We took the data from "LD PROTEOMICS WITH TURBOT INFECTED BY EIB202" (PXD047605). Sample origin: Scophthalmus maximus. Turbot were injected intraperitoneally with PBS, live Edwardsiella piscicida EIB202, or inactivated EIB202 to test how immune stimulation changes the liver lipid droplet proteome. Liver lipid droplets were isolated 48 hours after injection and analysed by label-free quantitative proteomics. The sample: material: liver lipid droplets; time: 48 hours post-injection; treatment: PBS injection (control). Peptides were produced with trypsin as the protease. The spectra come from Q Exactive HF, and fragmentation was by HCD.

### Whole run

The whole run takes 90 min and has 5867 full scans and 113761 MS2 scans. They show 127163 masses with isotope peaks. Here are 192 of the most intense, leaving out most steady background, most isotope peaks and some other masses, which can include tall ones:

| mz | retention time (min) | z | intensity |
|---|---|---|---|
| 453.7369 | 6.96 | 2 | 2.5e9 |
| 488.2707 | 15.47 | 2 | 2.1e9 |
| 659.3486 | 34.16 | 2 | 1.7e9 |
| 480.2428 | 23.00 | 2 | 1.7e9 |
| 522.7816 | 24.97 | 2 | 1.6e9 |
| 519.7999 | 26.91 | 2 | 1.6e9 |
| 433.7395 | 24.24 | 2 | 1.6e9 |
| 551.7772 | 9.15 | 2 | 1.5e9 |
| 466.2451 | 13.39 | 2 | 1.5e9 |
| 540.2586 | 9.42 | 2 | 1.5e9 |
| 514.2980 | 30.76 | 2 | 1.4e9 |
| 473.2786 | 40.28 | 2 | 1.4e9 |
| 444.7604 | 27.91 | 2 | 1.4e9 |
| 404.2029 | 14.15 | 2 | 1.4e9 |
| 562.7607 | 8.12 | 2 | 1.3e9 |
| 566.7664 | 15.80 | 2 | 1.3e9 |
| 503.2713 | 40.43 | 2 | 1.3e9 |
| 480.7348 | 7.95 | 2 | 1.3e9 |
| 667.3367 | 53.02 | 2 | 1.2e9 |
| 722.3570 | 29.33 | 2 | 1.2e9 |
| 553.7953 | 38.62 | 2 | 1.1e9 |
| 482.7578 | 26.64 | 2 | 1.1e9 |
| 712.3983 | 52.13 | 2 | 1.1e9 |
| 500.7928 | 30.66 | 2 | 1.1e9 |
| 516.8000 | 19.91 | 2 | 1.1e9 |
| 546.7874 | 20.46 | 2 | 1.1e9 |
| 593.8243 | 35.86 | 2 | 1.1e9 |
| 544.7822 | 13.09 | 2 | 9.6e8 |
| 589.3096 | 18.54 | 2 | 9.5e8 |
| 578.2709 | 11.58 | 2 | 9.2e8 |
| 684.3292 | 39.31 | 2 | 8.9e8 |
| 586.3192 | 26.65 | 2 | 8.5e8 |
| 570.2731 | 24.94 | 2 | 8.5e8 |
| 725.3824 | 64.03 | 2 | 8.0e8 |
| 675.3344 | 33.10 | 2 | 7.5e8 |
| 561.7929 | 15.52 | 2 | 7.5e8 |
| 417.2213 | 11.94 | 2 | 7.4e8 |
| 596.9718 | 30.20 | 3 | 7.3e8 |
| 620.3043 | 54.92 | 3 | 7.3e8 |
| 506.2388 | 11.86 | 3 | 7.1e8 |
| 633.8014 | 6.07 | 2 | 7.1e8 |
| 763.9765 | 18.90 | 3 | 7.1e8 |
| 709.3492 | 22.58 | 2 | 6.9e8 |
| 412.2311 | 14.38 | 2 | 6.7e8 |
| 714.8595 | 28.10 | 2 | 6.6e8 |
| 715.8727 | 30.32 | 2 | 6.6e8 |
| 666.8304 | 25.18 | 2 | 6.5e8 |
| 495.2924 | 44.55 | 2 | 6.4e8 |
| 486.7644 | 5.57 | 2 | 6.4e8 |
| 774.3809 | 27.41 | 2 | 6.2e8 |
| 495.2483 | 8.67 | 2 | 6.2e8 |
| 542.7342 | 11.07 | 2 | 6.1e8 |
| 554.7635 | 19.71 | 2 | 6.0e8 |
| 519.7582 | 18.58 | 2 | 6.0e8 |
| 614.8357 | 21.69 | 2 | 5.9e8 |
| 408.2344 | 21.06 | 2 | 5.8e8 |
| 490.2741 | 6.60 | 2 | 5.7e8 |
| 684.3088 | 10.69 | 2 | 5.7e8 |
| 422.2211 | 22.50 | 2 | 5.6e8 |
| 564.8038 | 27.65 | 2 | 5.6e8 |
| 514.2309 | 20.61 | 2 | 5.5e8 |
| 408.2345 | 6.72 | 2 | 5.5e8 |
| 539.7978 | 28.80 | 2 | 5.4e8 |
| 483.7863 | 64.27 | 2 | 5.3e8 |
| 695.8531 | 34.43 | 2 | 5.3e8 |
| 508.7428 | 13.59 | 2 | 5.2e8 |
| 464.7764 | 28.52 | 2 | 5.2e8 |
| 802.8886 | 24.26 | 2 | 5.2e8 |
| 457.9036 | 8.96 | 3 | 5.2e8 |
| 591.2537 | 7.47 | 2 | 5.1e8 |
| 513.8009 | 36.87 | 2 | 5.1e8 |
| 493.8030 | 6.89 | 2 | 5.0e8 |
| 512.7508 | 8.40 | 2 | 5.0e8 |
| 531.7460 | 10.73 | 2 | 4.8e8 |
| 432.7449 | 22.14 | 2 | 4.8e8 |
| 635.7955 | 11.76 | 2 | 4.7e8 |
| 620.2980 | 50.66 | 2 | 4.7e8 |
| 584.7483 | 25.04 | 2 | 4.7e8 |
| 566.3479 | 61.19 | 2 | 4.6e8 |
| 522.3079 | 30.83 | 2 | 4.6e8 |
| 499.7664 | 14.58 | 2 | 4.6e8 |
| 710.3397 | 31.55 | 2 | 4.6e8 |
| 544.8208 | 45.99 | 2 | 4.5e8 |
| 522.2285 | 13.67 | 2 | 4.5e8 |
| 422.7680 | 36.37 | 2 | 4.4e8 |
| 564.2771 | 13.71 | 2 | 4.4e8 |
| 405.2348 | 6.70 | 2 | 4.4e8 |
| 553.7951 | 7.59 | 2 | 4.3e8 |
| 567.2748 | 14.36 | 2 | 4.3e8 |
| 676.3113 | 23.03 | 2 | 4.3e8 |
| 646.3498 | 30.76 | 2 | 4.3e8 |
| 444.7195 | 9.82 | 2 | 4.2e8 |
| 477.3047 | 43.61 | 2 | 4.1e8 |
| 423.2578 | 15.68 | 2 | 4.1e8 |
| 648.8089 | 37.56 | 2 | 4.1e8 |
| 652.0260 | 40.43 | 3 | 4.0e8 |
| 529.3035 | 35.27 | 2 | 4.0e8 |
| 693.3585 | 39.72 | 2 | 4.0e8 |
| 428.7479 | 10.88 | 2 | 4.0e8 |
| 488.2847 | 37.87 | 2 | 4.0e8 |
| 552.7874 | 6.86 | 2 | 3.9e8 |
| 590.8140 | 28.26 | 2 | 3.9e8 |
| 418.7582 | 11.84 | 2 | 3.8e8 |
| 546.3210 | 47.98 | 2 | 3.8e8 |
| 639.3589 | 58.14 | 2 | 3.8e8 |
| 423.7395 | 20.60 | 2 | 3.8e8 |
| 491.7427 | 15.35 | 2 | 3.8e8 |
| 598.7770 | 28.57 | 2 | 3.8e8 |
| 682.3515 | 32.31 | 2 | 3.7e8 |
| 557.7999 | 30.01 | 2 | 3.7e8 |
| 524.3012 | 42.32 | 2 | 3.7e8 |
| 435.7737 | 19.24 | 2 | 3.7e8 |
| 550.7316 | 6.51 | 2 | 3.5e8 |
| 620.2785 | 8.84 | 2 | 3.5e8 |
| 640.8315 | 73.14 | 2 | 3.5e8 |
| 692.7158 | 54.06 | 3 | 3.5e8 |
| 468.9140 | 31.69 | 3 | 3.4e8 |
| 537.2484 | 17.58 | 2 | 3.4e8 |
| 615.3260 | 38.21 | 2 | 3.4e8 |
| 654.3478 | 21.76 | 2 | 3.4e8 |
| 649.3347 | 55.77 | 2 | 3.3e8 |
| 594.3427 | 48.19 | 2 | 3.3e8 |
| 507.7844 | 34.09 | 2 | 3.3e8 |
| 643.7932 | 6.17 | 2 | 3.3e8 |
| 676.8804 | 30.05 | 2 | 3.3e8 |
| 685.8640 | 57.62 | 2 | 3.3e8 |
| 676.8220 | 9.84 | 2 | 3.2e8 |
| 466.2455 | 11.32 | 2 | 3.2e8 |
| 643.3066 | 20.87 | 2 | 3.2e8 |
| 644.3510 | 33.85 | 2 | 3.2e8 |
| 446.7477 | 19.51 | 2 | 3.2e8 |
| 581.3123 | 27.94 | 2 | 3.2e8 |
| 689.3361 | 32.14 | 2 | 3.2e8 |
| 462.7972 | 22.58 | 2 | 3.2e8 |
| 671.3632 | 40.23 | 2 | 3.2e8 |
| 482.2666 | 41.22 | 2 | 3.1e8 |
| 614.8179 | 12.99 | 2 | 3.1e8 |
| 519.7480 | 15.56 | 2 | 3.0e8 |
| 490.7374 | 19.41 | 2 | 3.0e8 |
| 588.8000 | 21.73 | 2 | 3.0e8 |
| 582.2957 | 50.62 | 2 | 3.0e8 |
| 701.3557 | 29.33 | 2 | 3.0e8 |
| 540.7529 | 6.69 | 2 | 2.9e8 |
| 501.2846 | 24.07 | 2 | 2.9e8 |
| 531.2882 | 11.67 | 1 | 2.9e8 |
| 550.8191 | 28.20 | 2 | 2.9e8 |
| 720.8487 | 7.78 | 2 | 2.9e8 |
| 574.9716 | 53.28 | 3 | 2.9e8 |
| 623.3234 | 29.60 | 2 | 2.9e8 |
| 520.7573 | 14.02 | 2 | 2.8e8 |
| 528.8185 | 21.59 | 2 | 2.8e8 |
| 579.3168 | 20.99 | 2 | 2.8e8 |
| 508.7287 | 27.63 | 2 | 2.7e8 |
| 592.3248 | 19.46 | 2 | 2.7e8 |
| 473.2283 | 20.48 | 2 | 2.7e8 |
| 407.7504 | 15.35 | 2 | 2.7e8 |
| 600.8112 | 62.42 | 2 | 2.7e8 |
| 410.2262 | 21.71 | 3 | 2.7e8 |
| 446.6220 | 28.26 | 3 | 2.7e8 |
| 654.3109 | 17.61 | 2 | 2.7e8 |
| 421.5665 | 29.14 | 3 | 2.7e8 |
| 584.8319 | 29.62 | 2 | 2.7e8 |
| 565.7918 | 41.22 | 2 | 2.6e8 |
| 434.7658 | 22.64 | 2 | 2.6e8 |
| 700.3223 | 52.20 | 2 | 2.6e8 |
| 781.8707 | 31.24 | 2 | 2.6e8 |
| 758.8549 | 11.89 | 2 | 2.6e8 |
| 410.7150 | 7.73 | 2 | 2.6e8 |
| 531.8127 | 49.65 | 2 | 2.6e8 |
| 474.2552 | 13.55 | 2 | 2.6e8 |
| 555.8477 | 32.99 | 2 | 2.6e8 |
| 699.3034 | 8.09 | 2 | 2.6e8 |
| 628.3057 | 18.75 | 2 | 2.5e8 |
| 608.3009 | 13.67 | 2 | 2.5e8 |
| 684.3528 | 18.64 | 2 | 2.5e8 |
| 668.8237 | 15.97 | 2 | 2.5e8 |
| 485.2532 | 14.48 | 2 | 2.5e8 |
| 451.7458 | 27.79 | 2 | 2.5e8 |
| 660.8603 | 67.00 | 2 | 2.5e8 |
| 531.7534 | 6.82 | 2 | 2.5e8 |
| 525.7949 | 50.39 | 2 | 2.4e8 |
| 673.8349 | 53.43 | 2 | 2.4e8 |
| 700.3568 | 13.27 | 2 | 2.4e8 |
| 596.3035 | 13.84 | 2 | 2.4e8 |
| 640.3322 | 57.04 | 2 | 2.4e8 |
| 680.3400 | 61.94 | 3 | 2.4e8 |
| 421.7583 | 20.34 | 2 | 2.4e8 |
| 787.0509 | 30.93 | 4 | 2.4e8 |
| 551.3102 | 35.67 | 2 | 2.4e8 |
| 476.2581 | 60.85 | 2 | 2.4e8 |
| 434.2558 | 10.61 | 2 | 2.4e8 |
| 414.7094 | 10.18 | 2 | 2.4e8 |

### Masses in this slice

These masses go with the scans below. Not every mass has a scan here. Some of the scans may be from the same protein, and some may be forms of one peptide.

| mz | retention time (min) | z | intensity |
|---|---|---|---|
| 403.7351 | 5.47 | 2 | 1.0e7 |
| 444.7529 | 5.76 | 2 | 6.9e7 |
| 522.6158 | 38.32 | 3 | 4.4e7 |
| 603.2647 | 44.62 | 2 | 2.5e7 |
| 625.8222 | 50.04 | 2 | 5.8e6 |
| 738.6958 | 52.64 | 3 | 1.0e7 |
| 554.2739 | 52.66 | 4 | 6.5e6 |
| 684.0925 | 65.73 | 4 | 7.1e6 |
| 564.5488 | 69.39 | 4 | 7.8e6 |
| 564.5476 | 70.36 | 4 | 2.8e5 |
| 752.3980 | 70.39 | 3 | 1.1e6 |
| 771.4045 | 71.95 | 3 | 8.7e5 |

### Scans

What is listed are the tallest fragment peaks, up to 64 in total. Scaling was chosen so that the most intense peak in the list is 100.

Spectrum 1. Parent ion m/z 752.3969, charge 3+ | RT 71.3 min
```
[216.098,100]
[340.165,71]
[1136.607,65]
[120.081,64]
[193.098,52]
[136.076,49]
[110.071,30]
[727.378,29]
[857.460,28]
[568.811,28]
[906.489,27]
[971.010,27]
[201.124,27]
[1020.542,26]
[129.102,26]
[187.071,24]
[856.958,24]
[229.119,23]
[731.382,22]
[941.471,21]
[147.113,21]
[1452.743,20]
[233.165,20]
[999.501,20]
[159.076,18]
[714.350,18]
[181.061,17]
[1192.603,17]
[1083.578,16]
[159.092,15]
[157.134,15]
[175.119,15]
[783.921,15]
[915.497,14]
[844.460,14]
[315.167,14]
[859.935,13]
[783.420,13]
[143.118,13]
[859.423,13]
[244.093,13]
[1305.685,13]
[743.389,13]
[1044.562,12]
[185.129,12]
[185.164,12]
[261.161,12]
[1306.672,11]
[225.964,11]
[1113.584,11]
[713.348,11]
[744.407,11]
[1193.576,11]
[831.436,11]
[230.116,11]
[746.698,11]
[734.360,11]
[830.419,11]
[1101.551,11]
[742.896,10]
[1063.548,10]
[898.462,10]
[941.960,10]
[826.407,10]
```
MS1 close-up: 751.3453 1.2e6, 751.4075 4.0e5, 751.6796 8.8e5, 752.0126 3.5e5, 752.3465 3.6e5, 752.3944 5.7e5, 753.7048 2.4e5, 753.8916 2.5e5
What each peak is: 147.113 y1; 1063.548 y9; 1305.685 y11; 1452.743 y12; 783.420 y13^2; 856.958 y14^2; 906.489 y15^2; 971.010 y16^2; 1020.542 y17^2; 216.098 b2; 315.167 b3; 129.102 y1-H2O; 110.071 imm H; 120.081 imm F; 783.921 y13^2 13C; 857.460 y14^2 13C
Hits: {"SQVEVFIFLEDDHSLVHLK": "high"}
Source protein: Protein kinase domain-containing protein (F2P81_001827, A0A6A4TLH4)

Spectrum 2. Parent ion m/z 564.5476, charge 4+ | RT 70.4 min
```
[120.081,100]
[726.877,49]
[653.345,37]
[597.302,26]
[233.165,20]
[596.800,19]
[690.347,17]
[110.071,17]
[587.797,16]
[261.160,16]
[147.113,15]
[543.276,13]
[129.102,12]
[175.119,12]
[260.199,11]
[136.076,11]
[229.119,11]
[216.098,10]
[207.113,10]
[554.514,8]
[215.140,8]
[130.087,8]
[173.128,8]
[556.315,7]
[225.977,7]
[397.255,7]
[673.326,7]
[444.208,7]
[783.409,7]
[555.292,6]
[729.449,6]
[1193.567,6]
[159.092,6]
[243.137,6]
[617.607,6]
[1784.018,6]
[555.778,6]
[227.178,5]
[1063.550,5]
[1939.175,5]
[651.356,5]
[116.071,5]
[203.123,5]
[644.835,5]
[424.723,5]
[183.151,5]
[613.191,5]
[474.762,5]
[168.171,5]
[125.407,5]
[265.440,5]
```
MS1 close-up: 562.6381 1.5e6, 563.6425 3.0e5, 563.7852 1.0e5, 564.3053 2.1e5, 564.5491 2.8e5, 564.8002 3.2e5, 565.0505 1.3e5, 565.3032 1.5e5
Same neutral mass as scan 1, at another charge. Recurring here: scan 1's b2, y1, y9 and y13^2.
What each peak is: 147.113 y1; 260.199 y2; 397.255 y3; 474.762 y8^2; 1063.550 y9; 596.800 y10^2; 653.345 y11^2; 726.877 y12^2; 783.409 y13^2; 216.098 b2; 444.208 b4; 543.276 b5; 690.347 b6; 129.102 y1-H2O; 130.087 y1-NH3; 587.797 y10-H2O^2; 644.835 y11-NH3^2; 673.326 b6-NH3; 229.119 VE internal; 233.165 FI-CO internal; 261.160 FI internal; 110.071 imm H; 120.081 imm F; 597.302 y10^2 13C
Hits: {"SQVEVFIFLEDDHSLVHLK": "high"}
Source protein: Protein kinase domain-containing protein (F2P81_001827, A0A6A4TLH4)

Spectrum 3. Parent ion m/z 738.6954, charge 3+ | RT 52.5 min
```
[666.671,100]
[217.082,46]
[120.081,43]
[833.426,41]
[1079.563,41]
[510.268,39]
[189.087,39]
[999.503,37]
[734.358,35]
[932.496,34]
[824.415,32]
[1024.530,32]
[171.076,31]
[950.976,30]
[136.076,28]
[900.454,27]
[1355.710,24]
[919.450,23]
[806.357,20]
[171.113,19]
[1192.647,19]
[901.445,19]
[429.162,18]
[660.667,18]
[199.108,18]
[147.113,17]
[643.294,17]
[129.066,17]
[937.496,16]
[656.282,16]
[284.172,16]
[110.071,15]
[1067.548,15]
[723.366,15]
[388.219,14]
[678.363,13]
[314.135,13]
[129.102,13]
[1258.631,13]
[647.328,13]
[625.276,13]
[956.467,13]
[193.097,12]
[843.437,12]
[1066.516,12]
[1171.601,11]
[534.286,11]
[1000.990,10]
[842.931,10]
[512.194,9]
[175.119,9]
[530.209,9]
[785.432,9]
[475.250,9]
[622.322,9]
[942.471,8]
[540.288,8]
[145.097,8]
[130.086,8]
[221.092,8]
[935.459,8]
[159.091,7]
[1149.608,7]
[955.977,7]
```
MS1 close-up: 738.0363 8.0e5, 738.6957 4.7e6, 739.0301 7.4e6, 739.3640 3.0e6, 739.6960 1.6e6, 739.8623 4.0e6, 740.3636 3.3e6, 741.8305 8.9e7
What each peak is: 147.113 y1; 284.172 y2; 510.268 y4; 647.328 y5; 734.358 y6; 833.426 y7; 932.496 y8; 1079.563 y9; 540.288 y9^2; 1192.647 y10; 1355.710 y11; 678.363 y11^2; 785.432 y13^2; 842.931 y14^2; 900.454 y15^2; 950.976 y16^2; 999.503 y17^2; 666.671 y17^3; 217.082 b2; 314.135 b3; 530.209 b5; 901.445 b16^2; 129.102 y1-H2O; 130.086 y1-NH3; 942.471 y16-NH3^2; 512.194 b5-H2O; 189.087 a2; 171.113 PT-CO internal; 199.108 PT internal; 429.162 DPTD internal; 643.294 PTDDTI internal; 110.071 imm H; 120.081 imm F; 136.076 imm Y; 843.437 y14^2 13C
Hits: {"TDPTDDTIYLFVVSHPEHK": "high"}
Source protein: Protein kinase domain-containing protein (F2P81_001827, A0A6A4TLH4)

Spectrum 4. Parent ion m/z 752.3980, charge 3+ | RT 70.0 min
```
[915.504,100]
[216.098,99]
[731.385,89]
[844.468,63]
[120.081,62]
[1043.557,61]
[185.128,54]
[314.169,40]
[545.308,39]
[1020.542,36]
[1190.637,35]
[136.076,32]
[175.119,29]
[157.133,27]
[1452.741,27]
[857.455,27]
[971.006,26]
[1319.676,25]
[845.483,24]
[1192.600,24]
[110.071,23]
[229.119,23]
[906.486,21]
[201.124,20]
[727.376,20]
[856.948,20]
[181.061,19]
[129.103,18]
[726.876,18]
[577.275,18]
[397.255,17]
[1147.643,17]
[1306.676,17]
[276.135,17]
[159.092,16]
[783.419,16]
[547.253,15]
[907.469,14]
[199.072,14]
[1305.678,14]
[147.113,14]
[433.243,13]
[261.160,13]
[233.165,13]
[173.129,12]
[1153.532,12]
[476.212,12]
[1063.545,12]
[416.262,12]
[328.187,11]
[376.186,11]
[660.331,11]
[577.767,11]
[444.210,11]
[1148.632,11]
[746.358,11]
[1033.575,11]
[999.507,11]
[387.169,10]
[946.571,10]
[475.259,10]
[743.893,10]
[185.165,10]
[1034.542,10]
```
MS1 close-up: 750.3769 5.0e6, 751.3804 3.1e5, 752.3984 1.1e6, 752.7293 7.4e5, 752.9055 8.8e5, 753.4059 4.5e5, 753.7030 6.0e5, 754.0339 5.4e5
Same precursor as scan 1. The peaks in common include scan 1's y9, y11, y12, y13^2, y14^2, y15^2, y16^2 and y17^2.
What each peak is: 147.113 y1; 397.255 y3; 1063.545 y9; 1192.600 y10; 1305.678 y11; 1452.741 y12; 726.876 y12^2; 783.419 y13^2; 856.948 y14^2; 906.486 y15^2; 971.006 y16^2; 1020.542 y17^2; 216.098 b2; 444.210 b4; 129.103 y1-H2O; 199.072 b2-NH3; 328.187 VEV internal; 376.186 EVF internal; 110.071 imm H; 120.081 imm F; 727.376 y12^2 13C; 857.455 y14^2 13C; 1306.676 y11 13C
Hits: {"SQVEVFIFLEDDHSLVHLK": "high"}
Source protein: Protein kinase domain-containing protein (F2P81_001827, A0A6A4TLH4)
Looks chimeric with: LAEFQALWEQIR, charge 2, m/z 752.40; its peaks: 175.119 y1; 185.128 b2; 314.169 b3; 416.262 y3; 660.331 b6; 731.385 y5; 844.468 y6; 915.504 y7; 1043.557 y8; 1190.637 y9; 1319.676 y10

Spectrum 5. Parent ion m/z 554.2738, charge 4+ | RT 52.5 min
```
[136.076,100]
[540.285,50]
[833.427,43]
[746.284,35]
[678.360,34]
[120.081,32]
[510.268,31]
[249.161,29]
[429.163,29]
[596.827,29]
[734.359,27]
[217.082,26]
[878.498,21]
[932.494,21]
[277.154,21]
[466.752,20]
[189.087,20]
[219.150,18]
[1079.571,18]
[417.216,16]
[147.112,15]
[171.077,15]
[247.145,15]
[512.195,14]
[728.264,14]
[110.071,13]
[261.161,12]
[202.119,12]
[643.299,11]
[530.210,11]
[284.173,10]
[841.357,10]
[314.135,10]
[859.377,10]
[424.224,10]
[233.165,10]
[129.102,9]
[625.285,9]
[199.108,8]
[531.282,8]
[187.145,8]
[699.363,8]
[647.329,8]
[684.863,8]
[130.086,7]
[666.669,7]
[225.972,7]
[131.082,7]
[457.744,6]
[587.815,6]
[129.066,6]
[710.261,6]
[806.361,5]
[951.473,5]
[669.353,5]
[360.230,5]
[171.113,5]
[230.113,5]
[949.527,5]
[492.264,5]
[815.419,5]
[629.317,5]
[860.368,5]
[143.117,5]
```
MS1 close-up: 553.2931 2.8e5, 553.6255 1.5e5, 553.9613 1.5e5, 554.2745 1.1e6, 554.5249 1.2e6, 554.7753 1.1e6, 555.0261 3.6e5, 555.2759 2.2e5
Same neutral mass as scan 3, in a different charge state and at about the same time. Shared peaks include scan 3's y5, y6, y7, y8, y9, y9^2, y11^2 and y17^3.
What each peak is: 147.112 y1; 284.173 y2; 510.268 y4; 647.329 y5; 734.359 y6; 833.427 y7; 417.216 y7^2; 932.494 y8; 466.752 y8^2; 1079.571 y9; 540.285 y9^2; 596.827 y10^2; 678.360 y11^2; 666.669 y17^3; 217.082 b2; 314.135 b3; 530.210 b5; 746.284 b7; 859.377 b8; 129.102 y1-H2O; 130.086 y1-NH3; 629.317 y5-H2O; 815.419 y7-H2O; 457.744 y8-H2O^2; 531.282 y9-H2O^2; 669.353 y11-H2O^2; 512.195 b5-H2O; 841.357 b8-H2O; 189.087 a2; 171.113 PT-CO internal; 199.108 PT internal; 219.150 FV-CO internal; 233.165 LF-CO internal; 247.145 FV internal; 249.161 IY-CO internal; 261.161 LF internal; 277.154 IY internal; 360.230 LFV internal; 424.224 YLF internal; 429.163 DPTD internal; 643.299 PTDDTI internal; 110.071 imm H; 120.081 imm F; 136.076 imm Y
Hits: {"TDPTDDTIYLFVVSHPEHK": "high"}
Source protein: Protein kinase domain-containing protein (F2P81_001827, A0A6A4TLH4)

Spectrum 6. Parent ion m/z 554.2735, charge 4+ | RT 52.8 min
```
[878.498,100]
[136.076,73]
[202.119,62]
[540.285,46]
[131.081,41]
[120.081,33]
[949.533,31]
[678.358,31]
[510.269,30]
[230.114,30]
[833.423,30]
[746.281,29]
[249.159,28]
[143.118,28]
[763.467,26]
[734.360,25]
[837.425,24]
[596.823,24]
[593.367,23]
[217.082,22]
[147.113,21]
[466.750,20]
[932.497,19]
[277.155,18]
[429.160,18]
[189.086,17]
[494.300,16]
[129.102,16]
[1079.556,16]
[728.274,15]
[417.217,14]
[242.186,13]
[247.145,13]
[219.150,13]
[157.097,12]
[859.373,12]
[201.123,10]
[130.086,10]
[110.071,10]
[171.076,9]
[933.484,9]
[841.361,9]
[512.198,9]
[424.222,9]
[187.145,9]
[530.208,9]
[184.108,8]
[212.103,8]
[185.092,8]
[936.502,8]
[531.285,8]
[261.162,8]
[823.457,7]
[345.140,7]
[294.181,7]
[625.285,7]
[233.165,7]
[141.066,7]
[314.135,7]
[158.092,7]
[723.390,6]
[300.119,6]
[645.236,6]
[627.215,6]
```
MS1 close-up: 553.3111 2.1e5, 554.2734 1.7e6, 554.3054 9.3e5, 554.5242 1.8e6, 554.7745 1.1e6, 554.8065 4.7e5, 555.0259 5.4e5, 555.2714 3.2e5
The same neutral mass as scan 3, in a different charge state and at about the same time. Recurring here: scan 3's y1, y4, y6, y7, y8, y9, y9^2 and y11^2.
What each peak is: 147.113 y1; 510.269 y4; 734.360 y6; 833.423 y7; 417.217 y7^2; 932.497 y8; 466.750 y8^2; 1079.556 y9; 540.285 y9^2; 596.823 y10^2; 678.358 y11^2; 217.082 b2; 314.135 b3; 530.208 b5; 645.236 b6; 746.281 b7; 859.373 b8; 129.102 y1-H2O; 130.086 y1-NH3; 531.285 y9-H2O^2; 512.198 b5-H2O; 627.215 b6-H2O; 728.274 b7-H2O; 841.361 b8-H2O; 189.086 a2; 219.150 FV-CO internal; 233.165 LF-CO internal; 247.145 FV internal; 249.159 IY-CO internal; 261.162 LF internal; 277.155 IY internal; 424.222 YLF internal; 429.160 DPTD internal; 110.071 imm H; 120.081 imm F; 136.076 imm Y
Hits: {"TDPTDDTIYLFVVSHPEHK": "high"}
Source protein: Protein kinase domain-containing protein (F2P81_001827, A0A6A4TLH4)

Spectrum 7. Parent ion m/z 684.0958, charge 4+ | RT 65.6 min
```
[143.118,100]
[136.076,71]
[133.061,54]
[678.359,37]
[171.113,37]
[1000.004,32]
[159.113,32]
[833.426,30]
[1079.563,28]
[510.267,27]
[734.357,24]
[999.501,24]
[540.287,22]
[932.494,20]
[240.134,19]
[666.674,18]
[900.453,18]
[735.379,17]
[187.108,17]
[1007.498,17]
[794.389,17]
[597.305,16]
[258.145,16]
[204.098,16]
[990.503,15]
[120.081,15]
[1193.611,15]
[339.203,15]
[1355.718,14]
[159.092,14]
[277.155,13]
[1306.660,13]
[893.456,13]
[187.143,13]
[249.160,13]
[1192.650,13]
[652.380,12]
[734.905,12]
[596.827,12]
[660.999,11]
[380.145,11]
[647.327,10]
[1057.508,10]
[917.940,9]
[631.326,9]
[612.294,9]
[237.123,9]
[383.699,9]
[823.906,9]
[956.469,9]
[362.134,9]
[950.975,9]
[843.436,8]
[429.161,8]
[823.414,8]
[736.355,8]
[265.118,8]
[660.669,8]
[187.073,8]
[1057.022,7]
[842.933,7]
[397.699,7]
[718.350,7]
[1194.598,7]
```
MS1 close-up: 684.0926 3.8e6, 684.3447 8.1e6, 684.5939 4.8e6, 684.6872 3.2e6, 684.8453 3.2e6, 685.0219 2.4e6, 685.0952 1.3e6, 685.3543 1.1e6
Against scan 5, this peptide measures about 519.29 Da heavier. Recurring here: that scan's y6, y7, y8, y9, y9^2, y10^2, y11^2 and y17^3. Moved by the same mass: scan 5's b2 to 736.355 (b7 here).
What each peak is: 510.267 y4; 647.327 y5; 734.357 y6; 833.426 y7; 932.494 y8; 1079.563 y9; 540.287 y9^2; 1192.650 y10; 596.827 y10^2; 1355.718 y11; 678.359 y11^2; 734.905 y12^2; 842.933 y14^2; 900.453 y15^2; 950.975 y16^2; 999.501 y17^2; 666.674 y17^3; 1057.022 y18^2; 171.113 b2; 258.145 b3; 736.355 b7; 990.503 y17-H2O^2; 240.134 b3-H2O; 339.203 b4-H2O; 143.118 a2; 159.113 SV-CO internal; 187.108 SV internal; 237.123 YT-CO internal; 249.160 IY-CO internal; 265.118 YT internal; 277.155 IY internal; 362.134 YTD-H2O internal; 380.145 YTD internal; 429.161 DPTD internal; 120.081 imm F; 136.076 imm Y; 843.436 y14^2 13C; 1000.004 y17^2 13C
Hits: {"GISVYTDPTDDTIYLFVVSHPEHK": "fairly high"}
Source protein: Protein kinase domain-containing protein (F2P81_001827, A0A6A4TLH4)

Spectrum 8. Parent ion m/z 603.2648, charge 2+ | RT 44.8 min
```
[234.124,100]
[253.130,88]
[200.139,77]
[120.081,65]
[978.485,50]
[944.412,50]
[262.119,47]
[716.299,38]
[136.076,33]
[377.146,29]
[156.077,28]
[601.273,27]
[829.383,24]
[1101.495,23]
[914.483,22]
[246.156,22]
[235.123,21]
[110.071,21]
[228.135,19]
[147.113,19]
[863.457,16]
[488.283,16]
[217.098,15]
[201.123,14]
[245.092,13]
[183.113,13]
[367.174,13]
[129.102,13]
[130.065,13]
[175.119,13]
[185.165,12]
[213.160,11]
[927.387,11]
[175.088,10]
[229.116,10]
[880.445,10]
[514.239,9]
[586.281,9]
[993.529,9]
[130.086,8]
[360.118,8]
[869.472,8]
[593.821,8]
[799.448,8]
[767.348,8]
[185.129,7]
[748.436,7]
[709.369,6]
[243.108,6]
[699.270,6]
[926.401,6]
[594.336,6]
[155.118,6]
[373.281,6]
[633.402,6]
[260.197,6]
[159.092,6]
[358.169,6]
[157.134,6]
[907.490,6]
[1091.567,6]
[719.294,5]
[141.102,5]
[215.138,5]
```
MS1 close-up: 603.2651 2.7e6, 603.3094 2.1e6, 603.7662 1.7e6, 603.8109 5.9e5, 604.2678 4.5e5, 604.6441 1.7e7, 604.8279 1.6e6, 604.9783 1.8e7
What each peak is: 156.077 y1; 253.130 y2; 367.174 y3; 514.239 y4; 601.273 y5; 716.299 y6; 829.383 y7; 944.412 y8; 262.119 b2; 377.146 b3; 699.270 y6-NH3; 926.401 y8-H2O; 927.387 y8-NH3; 245.092 b2-NH3; 360.118 b3-NH3; 234.124 a2; 201.123 DL-CO internal; 229.116 DL internal; 110.071 imm H; 120.081 imm F
Hits: {"NFDLDSFNPH": "high"}
Source protein: Protein kinase domain-containing protein (F2P81_001827, A0A6A4TLH4)

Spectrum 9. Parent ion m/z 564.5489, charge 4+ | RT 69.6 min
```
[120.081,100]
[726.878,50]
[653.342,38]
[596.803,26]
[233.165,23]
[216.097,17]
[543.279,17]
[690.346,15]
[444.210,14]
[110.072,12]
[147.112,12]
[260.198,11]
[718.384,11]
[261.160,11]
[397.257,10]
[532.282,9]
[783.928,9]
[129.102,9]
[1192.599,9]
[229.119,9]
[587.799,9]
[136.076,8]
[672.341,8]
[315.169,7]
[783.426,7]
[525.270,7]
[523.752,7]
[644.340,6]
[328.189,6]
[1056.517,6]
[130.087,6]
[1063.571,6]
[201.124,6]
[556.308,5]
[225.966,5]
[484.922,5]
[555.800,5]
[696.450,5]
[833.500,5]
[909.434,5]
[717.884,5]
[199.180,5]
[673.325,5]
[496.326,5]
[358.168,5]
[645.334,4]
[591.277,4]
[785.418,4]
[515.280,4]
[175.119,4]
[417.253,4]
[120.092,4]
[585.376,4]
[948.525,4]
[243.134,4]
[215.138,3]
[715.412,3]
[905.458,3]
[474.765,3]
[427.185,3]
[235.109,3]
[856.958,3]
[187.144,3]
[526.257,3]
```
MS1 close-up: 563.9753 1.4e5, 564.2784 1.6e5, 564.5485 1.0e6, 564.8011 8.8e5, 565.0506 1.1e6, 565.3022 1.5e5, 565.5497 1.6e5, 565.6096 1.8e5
Same neutral mass as scan 1, in a different charge state, but 2 min earlier. Recurring here: that scan's b2, b3, y1, y13^2 and y14^2.
What each peak is: 147.112 y1; 260.198 y2; 397.257 y3; 496.326 y4; 696.450 y6; 833.500 y7; 417.253 y7^2; 948.525 y8; 474.765 y8^2; 532.282 y9^2; 1192.599 y10; 596.803 y10^2; 653.342 y11^2; 726.878 y12^2; 484.922 y12^3; 783.426 y13^2; 856.958 y14^2; 216.097 b2; 315.169 b3; 444.210 b4; 543.279 b5; 690.346 b6; 1063.571 b9; 129.102 y1-H2O; 130.087 y1-NH3; 587.799 y10-H2O^2; 644.340 y11-H2O^2; 717.884 y12-H2O^2; 427.185 b4-NH3; 525.270 b5-H2O; 526.257 b5-NH3; 672.341 b6-H2O; 673.325 b6-NH3; 785.418 b7-H2O; 515.280 a5; 201.124 SL internal; 215.138 LE-CO internal; 229.119 VE internal; 233.165 FI-CO internal; 243.134 LE internal; 261.160 FI internal; 328.189 VEV internal; 110.072 imm H; 120.081 imm F; 783.928 y13^2 13C
Hits: {"SQVEVFIFLEDDHSLVHLK": "high"}
Source protein: Protein kinase domain-containing protein (F2P81_001827, A0A6A4TLH4)

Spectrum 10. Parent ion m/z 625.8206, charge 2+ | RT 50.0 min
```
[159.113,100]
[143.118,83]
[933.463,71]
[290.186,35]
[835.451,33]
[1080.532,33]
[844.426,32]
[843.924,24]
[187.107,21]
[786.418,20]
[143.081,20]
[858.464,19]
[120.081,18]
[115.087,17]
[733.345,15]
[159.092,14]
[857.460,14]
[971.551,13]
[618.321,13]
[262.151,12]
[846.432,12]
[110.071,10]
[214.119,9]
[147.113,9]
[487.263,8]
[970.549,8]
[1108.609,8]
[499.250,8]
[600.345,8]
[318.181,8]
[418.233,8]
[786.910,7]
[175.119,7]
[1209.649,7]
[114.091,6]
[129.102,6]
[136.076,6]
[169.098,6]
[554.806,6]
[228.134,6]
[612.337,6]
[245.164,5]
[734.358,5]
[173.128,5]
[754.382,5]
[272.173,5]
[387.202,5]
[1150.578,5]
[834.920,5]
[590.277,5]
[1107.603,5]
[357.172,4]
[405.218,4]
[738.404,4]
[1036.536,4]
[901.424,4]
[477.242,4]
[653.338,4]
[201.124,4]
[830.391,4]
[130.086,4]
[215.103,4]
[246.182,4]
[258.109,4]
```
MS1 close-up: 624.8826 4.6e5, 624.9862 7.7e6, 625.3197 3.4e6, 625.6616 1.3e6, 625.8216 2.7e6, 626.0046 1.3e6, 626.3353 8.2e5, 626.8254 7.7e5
What each peak is: 175.119 y1; 262.151 y2; 618.321 y5; 733.345 y6; 846.432 y7; 933.463 y8; 1080.532 y9; 318.181 b2; 387.202 b3-H2O; 143.118 a1; 290.186 a2; 120.081 imm F
Hits: {"[Carbamidomethyl]-IFSLDLQDSR": "medium"}
Source protein: Protein kinase domain-containing protein (F2P81_001827, A0A6A4TLH4), if the peptide is right

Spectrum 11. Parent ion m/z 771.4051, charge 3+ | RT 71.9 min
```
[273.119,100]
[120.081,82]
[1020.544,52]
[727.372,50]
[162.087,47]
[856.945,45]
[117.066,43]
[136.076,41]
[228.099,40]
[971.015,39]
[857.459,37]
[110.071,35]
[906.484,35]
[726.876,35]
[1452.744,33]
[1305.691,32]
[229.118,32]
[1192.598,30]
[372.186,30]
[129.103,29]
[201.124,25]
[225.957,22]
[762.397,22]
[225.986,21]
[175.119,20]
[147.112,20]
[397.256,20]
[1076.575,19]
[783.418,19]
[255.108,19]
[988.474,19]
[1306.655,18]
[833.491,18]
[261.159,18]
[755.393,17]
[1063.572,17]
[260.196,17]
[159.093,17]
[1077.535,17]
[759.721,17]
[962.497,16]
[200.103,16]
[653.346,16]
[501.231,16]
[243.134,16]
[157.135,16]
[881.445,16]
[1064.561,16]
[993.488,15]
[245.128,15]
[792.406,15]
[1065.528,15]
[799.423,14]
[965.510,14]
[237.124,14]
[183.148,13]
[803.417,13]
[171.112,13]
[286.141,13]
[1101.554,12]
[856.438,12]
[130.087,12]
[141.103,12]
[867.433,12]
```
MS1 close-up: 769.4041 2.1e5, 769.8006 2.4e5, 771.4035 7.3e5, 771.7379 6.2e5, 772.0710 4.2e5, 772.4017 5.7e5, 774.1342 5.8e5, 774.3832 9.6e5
Relative to scan 4, the neutral mass is about 57.02 Da heavier. Recurring here: that scan's y11, y12, y12^2, y13^2, y14^2, y15^2, y16^2 and y17^2. Shifted by that mass: that scan's b2 to 273.119, b4 to 501.231.
What each peak is: 147.112 y1; 260.196 y2; 397.256 y3; 833.491 y7; 1063.572 y9; 1192.598 y10; 1305.691 y11; 653.346 y11^2; 1452.744 y12; 726.876 y12^2; 783.418 y13^2; 856.945 y14^2; 906.484 y15^2; 971.015 y16^2; 1020.544 y17^2; 273.119 b2; 372.186 b3; 501.231 b4; 129.103 y1-H2O; 130.087 y1-NH3; 962.497 y16-NH3^2; 255.108 b2-H2O; 117.066 a1; 245.128 a2; 201.124 SL internal; 229.118 VE internal; 243.134 LE internal; 261.159 FI internal; 110.071 imm H; 120.081 imm F; 727.372 y12^2 13C
Hits: {"[Carbamidomethyl]-SQVEVFIFLEDDHSLVHLK": "low"}
Source protein: Protein kinase domain-containing protein (F2P81_001827, A0A6A4TLH4), if the peptide is right

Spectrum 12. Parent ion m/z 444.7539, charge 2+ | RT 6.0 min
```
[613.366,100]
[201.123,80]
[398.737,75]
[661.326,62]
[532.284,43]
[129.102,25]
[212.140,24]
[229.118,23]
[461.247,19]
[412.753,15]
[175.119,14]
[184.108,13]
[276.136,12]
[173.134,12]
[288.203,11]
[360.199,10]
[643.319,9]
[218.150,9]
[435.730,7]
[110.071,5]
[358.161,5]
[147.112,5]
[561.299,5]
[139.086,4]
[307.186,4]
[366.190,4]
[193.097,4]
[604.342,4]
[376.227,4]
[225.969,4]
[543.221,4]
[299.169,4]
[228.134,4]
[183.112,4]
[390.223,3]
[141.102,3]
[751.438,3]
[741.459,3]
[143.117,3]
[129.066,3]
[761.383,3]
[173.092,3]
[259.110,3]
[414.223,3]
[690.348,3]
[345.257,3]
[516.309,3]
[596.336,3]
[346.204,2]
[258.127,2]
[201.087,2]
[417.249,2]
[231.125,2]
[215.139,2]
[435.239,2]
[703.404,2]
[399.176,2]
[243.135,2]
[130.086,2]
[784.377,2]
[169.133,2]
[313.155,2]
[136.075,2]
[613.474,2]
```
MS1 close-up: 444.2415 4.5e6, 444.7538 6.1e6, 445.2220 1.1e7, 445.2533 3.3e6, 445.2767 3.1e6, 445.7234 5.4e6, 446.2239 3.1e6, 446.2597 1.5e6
What each peak is: 175.119 y1; 288.203 y2; 417.249 y3; 516.309 y4; 613.366 y5; 307.186 y5^2; 741.459 y6; 276.136 b2; 596.336 y5-NH3; 212.140 b2-CH4SO; 258.127 b2-H2O; 259.110 b2-NH3; 412.753 precursor-CH4SO^2
Hits: {"M[Oxidation]KPVELR": "fairly high"}
Source protein: Protein kinase domain-containing protein (F2P81_001827, A0A6A4TLH4)
Looks chimeric with: DLEATGQR, charge 2, m/z 445.22; its peaks: 229.118 b2; 358.161 b3; 360.199 y3; 461.247 y4; 532.284 y5; 661.326 y6

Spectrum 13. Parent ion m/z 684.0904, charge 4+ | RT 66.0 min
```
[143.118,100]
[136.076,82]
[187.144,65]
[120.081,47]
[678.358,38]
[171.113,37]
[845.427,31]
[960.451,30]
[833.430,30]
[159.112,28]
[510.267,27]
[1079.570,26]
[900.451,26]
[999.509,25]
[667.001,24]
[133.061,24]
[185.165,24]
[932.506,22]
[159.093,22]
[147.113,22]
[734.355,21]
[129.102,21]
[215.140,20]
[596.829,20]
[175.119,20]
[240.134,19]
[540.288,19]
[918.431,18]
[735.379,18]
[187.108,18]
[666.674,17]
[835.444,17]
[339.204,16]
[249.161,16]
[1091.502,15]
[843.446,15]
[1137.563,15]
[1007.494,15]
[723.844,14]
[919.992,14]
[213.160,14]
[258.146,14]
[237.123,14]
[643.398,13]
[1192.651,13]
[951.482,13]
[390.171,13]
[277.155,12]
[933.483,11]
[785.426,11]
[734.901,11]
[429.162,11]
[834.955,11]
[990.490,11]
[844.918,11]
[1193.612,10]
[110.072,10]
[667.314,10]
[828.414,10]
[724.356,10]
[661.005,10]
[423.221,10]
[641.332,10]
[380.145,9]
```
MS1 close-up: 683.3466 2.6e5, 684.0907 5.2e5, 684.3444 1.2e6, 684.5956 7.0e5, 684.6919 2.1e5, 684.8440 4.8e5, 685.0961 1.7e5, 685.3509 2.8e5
Same precursor as scan 7 and at about the same time. Shared peaks include that scan's y9^2, y10, y10^2, y11^2, y12^2, y15^2, y17^2 and y17^3.
What each peak is: 147.113 y1; 510.267 y4; 734.355 y6; 833.430 y7; 932.506 y8; 1079.570 y9; 540.288 y9^2; 1192.651 y10; 596.829 y10^2; 678.358 y11^2; 734.901 y12^2; 785.426 y13^2; 900.451 y15^2; 999.509 y17^2; 666.674 y17^3; 171.113 b2; 258.146 b3; 129.102 y1-H2O; 990.490 y17-H2O^2; 240.134 b3-H2O; 339.204 b4-H2O; 143.118 a2; 159.112 SV-CO internal; 187.108 SV internal; 187.144 TI-CO internal; 215.140 TI internal; 249.161 IY-CO internal; 277.155 IY internal; 380.145 YTD internal; 429.162 DPTD internal; 110.072 imm H; 120.081 imm F; 136.076 imm Y
Hits: {"GISVYTDPTDDTIYLFVVSHPEHK": "high"}
Source protein: Protein kinase domain-containing protein (F2P81_001827, A0A6A4TLH4)

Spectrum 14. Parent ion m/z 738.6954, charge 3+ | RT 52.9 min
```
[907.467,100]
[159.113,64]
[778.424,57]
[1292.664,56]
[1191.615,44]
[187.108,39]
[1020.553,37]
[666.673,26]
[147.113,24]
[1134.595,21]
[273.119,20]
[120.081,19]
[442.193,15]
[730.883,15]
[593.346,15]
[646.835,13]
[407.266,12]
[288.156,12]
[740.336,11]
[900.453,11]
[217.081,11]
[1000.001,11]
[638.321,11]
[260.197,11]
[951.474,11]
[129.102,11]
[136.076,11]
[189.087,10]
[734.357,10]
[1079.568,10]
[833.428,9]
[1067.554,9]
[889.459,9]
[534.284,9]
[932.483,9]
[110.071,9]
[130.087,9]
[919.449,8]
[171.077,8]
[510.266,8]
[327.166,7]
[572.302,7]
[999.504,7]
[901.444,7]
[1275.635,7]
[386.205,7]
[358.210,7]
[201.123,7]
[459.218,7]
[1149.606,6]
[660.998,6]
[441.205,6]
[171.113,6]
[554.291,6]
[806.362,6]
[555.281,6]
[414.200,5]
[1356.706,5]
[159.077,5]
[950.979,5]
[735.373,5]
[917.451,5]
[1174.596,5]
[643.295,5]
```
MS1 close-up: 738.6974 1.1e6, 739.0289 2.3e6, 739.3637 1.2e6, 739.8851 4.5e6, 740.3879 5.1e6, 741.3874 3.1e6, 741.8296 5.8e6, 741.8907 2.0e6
The same precursor as scan 3 and at about the same time. Recurring here: that scan's y6, y7, y8, y9, y15^2, y16^2, y17^2 and y17^3.
What each peak is: 147.113 y1; 510.266 y4; 734.357 y6; 833.428 y7; 932.483 y8; 1079.568 y9; 900.453 y15^2; 950.979 y16^2; 999.504 y17^2; 666.673 y17^3; 217.081 b2; 901.444 b16^2; 129.102 y1-H2O; 130.087 y1-NH3; 189.087 a2; 110.071 imm H; 120.081 imm F; 136.076 imm Y; 951.474 y16^2 13C; 1000.001 y17^2 13C
Hits: {"TDPTDDTIYLFVVSHPEHK": "high"}
Source protein: Protein kinase domain-containing protein (F2P81_001827, A0A6A4TLH4)

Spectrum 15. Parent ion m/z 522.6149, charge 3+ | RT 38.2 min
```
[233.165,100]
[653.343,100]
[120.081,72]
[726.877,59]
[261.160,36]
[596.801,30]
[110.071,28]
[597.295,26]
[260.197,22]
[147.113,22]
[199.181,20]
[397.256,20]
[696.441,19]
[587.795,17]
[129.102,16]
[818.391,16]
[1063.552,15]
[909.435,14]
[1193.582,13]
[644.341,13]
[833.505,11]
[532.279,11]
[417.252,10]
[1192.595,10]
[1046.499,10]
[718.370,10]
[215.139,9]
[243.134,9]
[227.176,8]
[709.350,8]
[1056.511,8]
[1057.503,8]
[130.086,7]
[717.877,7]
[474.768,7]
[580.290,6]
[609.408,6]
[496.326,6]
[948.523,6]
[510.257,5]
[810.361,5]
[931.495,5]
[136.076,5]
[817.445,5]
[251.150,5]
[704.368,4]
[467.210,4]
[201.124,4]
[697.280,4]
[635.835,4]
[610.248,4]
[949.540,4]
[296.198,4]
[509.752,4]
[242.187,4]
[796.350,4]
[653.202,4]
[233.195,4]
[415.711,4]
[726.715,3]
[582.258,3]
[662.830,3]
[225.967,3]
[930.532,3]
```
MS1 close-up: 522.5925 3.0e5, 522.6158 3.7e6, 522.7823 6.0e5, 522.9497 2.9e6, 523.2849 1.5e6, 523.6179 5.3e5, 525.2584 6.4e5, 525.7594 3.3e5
Against scan 2, the neutral mass is about 689.34 Da lighter. Shared peaks include scan 2's y1, y2, y3, y8^2, y9, y10^2, y11^2 and y12^2.
What each peak is: 147.113 y1; 260.197 y2; 397.256 y3; 496.326 y4; 609.408 y5; 696.441 y6; 833.505 y7; 417.252 y7^2; 948.523 y8; 474.768 y8^2; 1063.552 y9; 532.279 y9^2; 1192.595 y10; 596.801 y10^2; 653.343 y11^2; 726.877 y12^2; 261.160 b2; 129.102 y1-H2O; 130.086 y1-NH3; 242.187 y2-H2O; 931.495 y8-NH3; 587.795 y10-H2O^2; 644.341 y11-H2O^2; 717.877 y12-H2O^2; 718.370 y12-NH3^2; 233.165 a2; 201.124 SL internal; 215.139 LE-CO internal; 243.134 LE internal; 251.150 HL internal; 110.071 imm H; 120.081 imm F
Hits: {"IFLEDDHSLVHLK": "high"}
Source protein: Protein kinase domain-containing protein (F2P81_001827, A0A6A4TLH4)

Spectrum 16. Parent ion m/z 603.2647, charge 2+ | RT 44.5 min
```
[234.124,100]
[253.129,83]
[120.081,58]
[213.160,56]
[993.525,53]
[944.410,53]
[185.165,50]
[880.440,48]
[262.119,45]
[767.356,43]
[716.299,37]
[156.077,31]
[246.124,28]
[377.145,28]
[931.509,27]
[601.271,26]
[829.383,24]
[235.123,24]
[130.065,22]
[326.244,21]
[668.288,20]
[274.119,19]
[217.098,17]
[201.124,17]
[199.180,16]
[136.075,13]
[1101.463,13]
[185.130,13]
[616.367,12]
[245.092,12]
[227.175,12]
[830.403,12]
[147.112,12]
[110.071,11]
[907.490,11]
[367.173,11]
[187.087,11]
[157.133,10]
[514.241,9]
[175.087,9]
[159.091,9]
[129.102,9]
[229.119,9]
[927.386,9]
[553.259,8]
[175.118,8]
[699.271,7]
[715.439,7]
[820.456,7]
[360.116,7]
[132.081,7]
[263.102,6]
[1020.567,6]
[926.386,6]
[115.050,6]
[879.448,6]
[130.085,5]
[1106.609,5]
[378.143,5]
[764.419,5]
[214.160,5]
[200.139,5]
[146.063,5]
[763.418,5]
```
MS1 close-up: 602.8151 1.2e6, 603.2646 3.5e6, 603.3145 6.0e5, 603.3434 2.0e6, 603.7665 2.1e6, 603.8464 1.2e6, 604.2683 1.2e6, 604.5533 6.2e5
Same precursor as scan 8 and at about the same time. Shared peaks include scan 8's y1, y2, y3, y4, y5, y6, y7 and y8.
What each peak is: 156.077 y1; 253.129 y2; 367.173 y3; 514.241 y4; 601.271 y5; 716.299 y6; 829.383 y7; 944.410 y8; 262.119 b2; 377.145 b3; 699.271 y6-NH3; 927.386 y8-NH3; 245.092 b2-NH3; 360.116 b3-NH3; 234.124 a2; 201.124 DL-CO internal; 229.119 DL internal; 263.102 FD internal; 110.071 imm H; 120.081 imm F
Hits: {"NFDLDSFNPH": "high"}
Source protein: Protein kinase domain-containing protein (F2P81_001827, A0A6A4TLH4)

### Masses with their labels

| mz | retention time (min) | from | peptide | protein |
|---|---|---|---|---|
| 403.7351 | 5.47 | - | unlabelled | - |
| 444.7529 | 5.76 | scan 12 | M[Oxidation]KPVELR | Protein kinase domain-containing protein (A0A6A4TLH4) |
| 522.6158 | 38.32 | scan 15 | IFLEDDHSLVHLK | Protein kinase domain-containing protein (A0A6A4TLH4) |
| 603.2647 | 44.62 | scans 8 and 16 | NFDLDSFNPH | Protein kinase domain-containing protein (A0A6A4TLH4) |
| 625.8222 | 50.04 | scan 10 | [Carbamidomethyl]-IFSLDLQDSR (uncertain) | Protein kinase domain-containing protein (A0A6A4TLH4), if the peptide is right |
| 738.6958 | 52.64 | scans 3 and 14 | TDPTDDTIYLFVVSHPEHK | Protein kinase domain-containing protein (A0A6A4TLH4) |
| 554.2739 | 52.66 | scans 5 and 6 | TDPTDDTIYLFVVSHPEHK | Protein kinase domain-containing protein (A0A6A4TLH4) |
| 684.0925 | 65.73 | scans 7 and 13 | GISVYTDPTDDTIYLFVVSHPEHK | Protein kinase domain-containing protein (A0A6A4TLH4) |
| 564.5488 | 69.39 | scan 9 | SQVEVFIFLEDDHSLVHLK | Protein kinase domain-containing protein (A0A6A4TLH4) |
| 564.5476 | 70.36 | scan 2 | SQVEVFIFLEDDHSLVHLK | Protein kinase domain-containing protein (A0A6A4TLH4) |
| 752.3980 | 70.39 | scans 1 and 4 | SQVEVFIFLEDDHSLVHLK | Protein kinase domain-containing protein (A0A6A4TLH4) |
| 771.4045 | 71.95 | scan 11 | [Carbamidomethyl]-SQVEVFIFLEDDHSLVHLK (uncertain) | Protein kinase domain-containing protein (A0A6A4TLH4), if the peptide is right |

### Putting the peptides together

- Scans 1, 2, 3, 4, 5, 6, 7, 8, 9, 12, 13, 14, 15 and 16: 6 peptides of Protein kinase domain-containing protein (F2P81_001827, A0A6A4TLH4). These scans cover residues 534-540 and 544-596 of its 847 residues. Scans 10 and 11 may belong here too.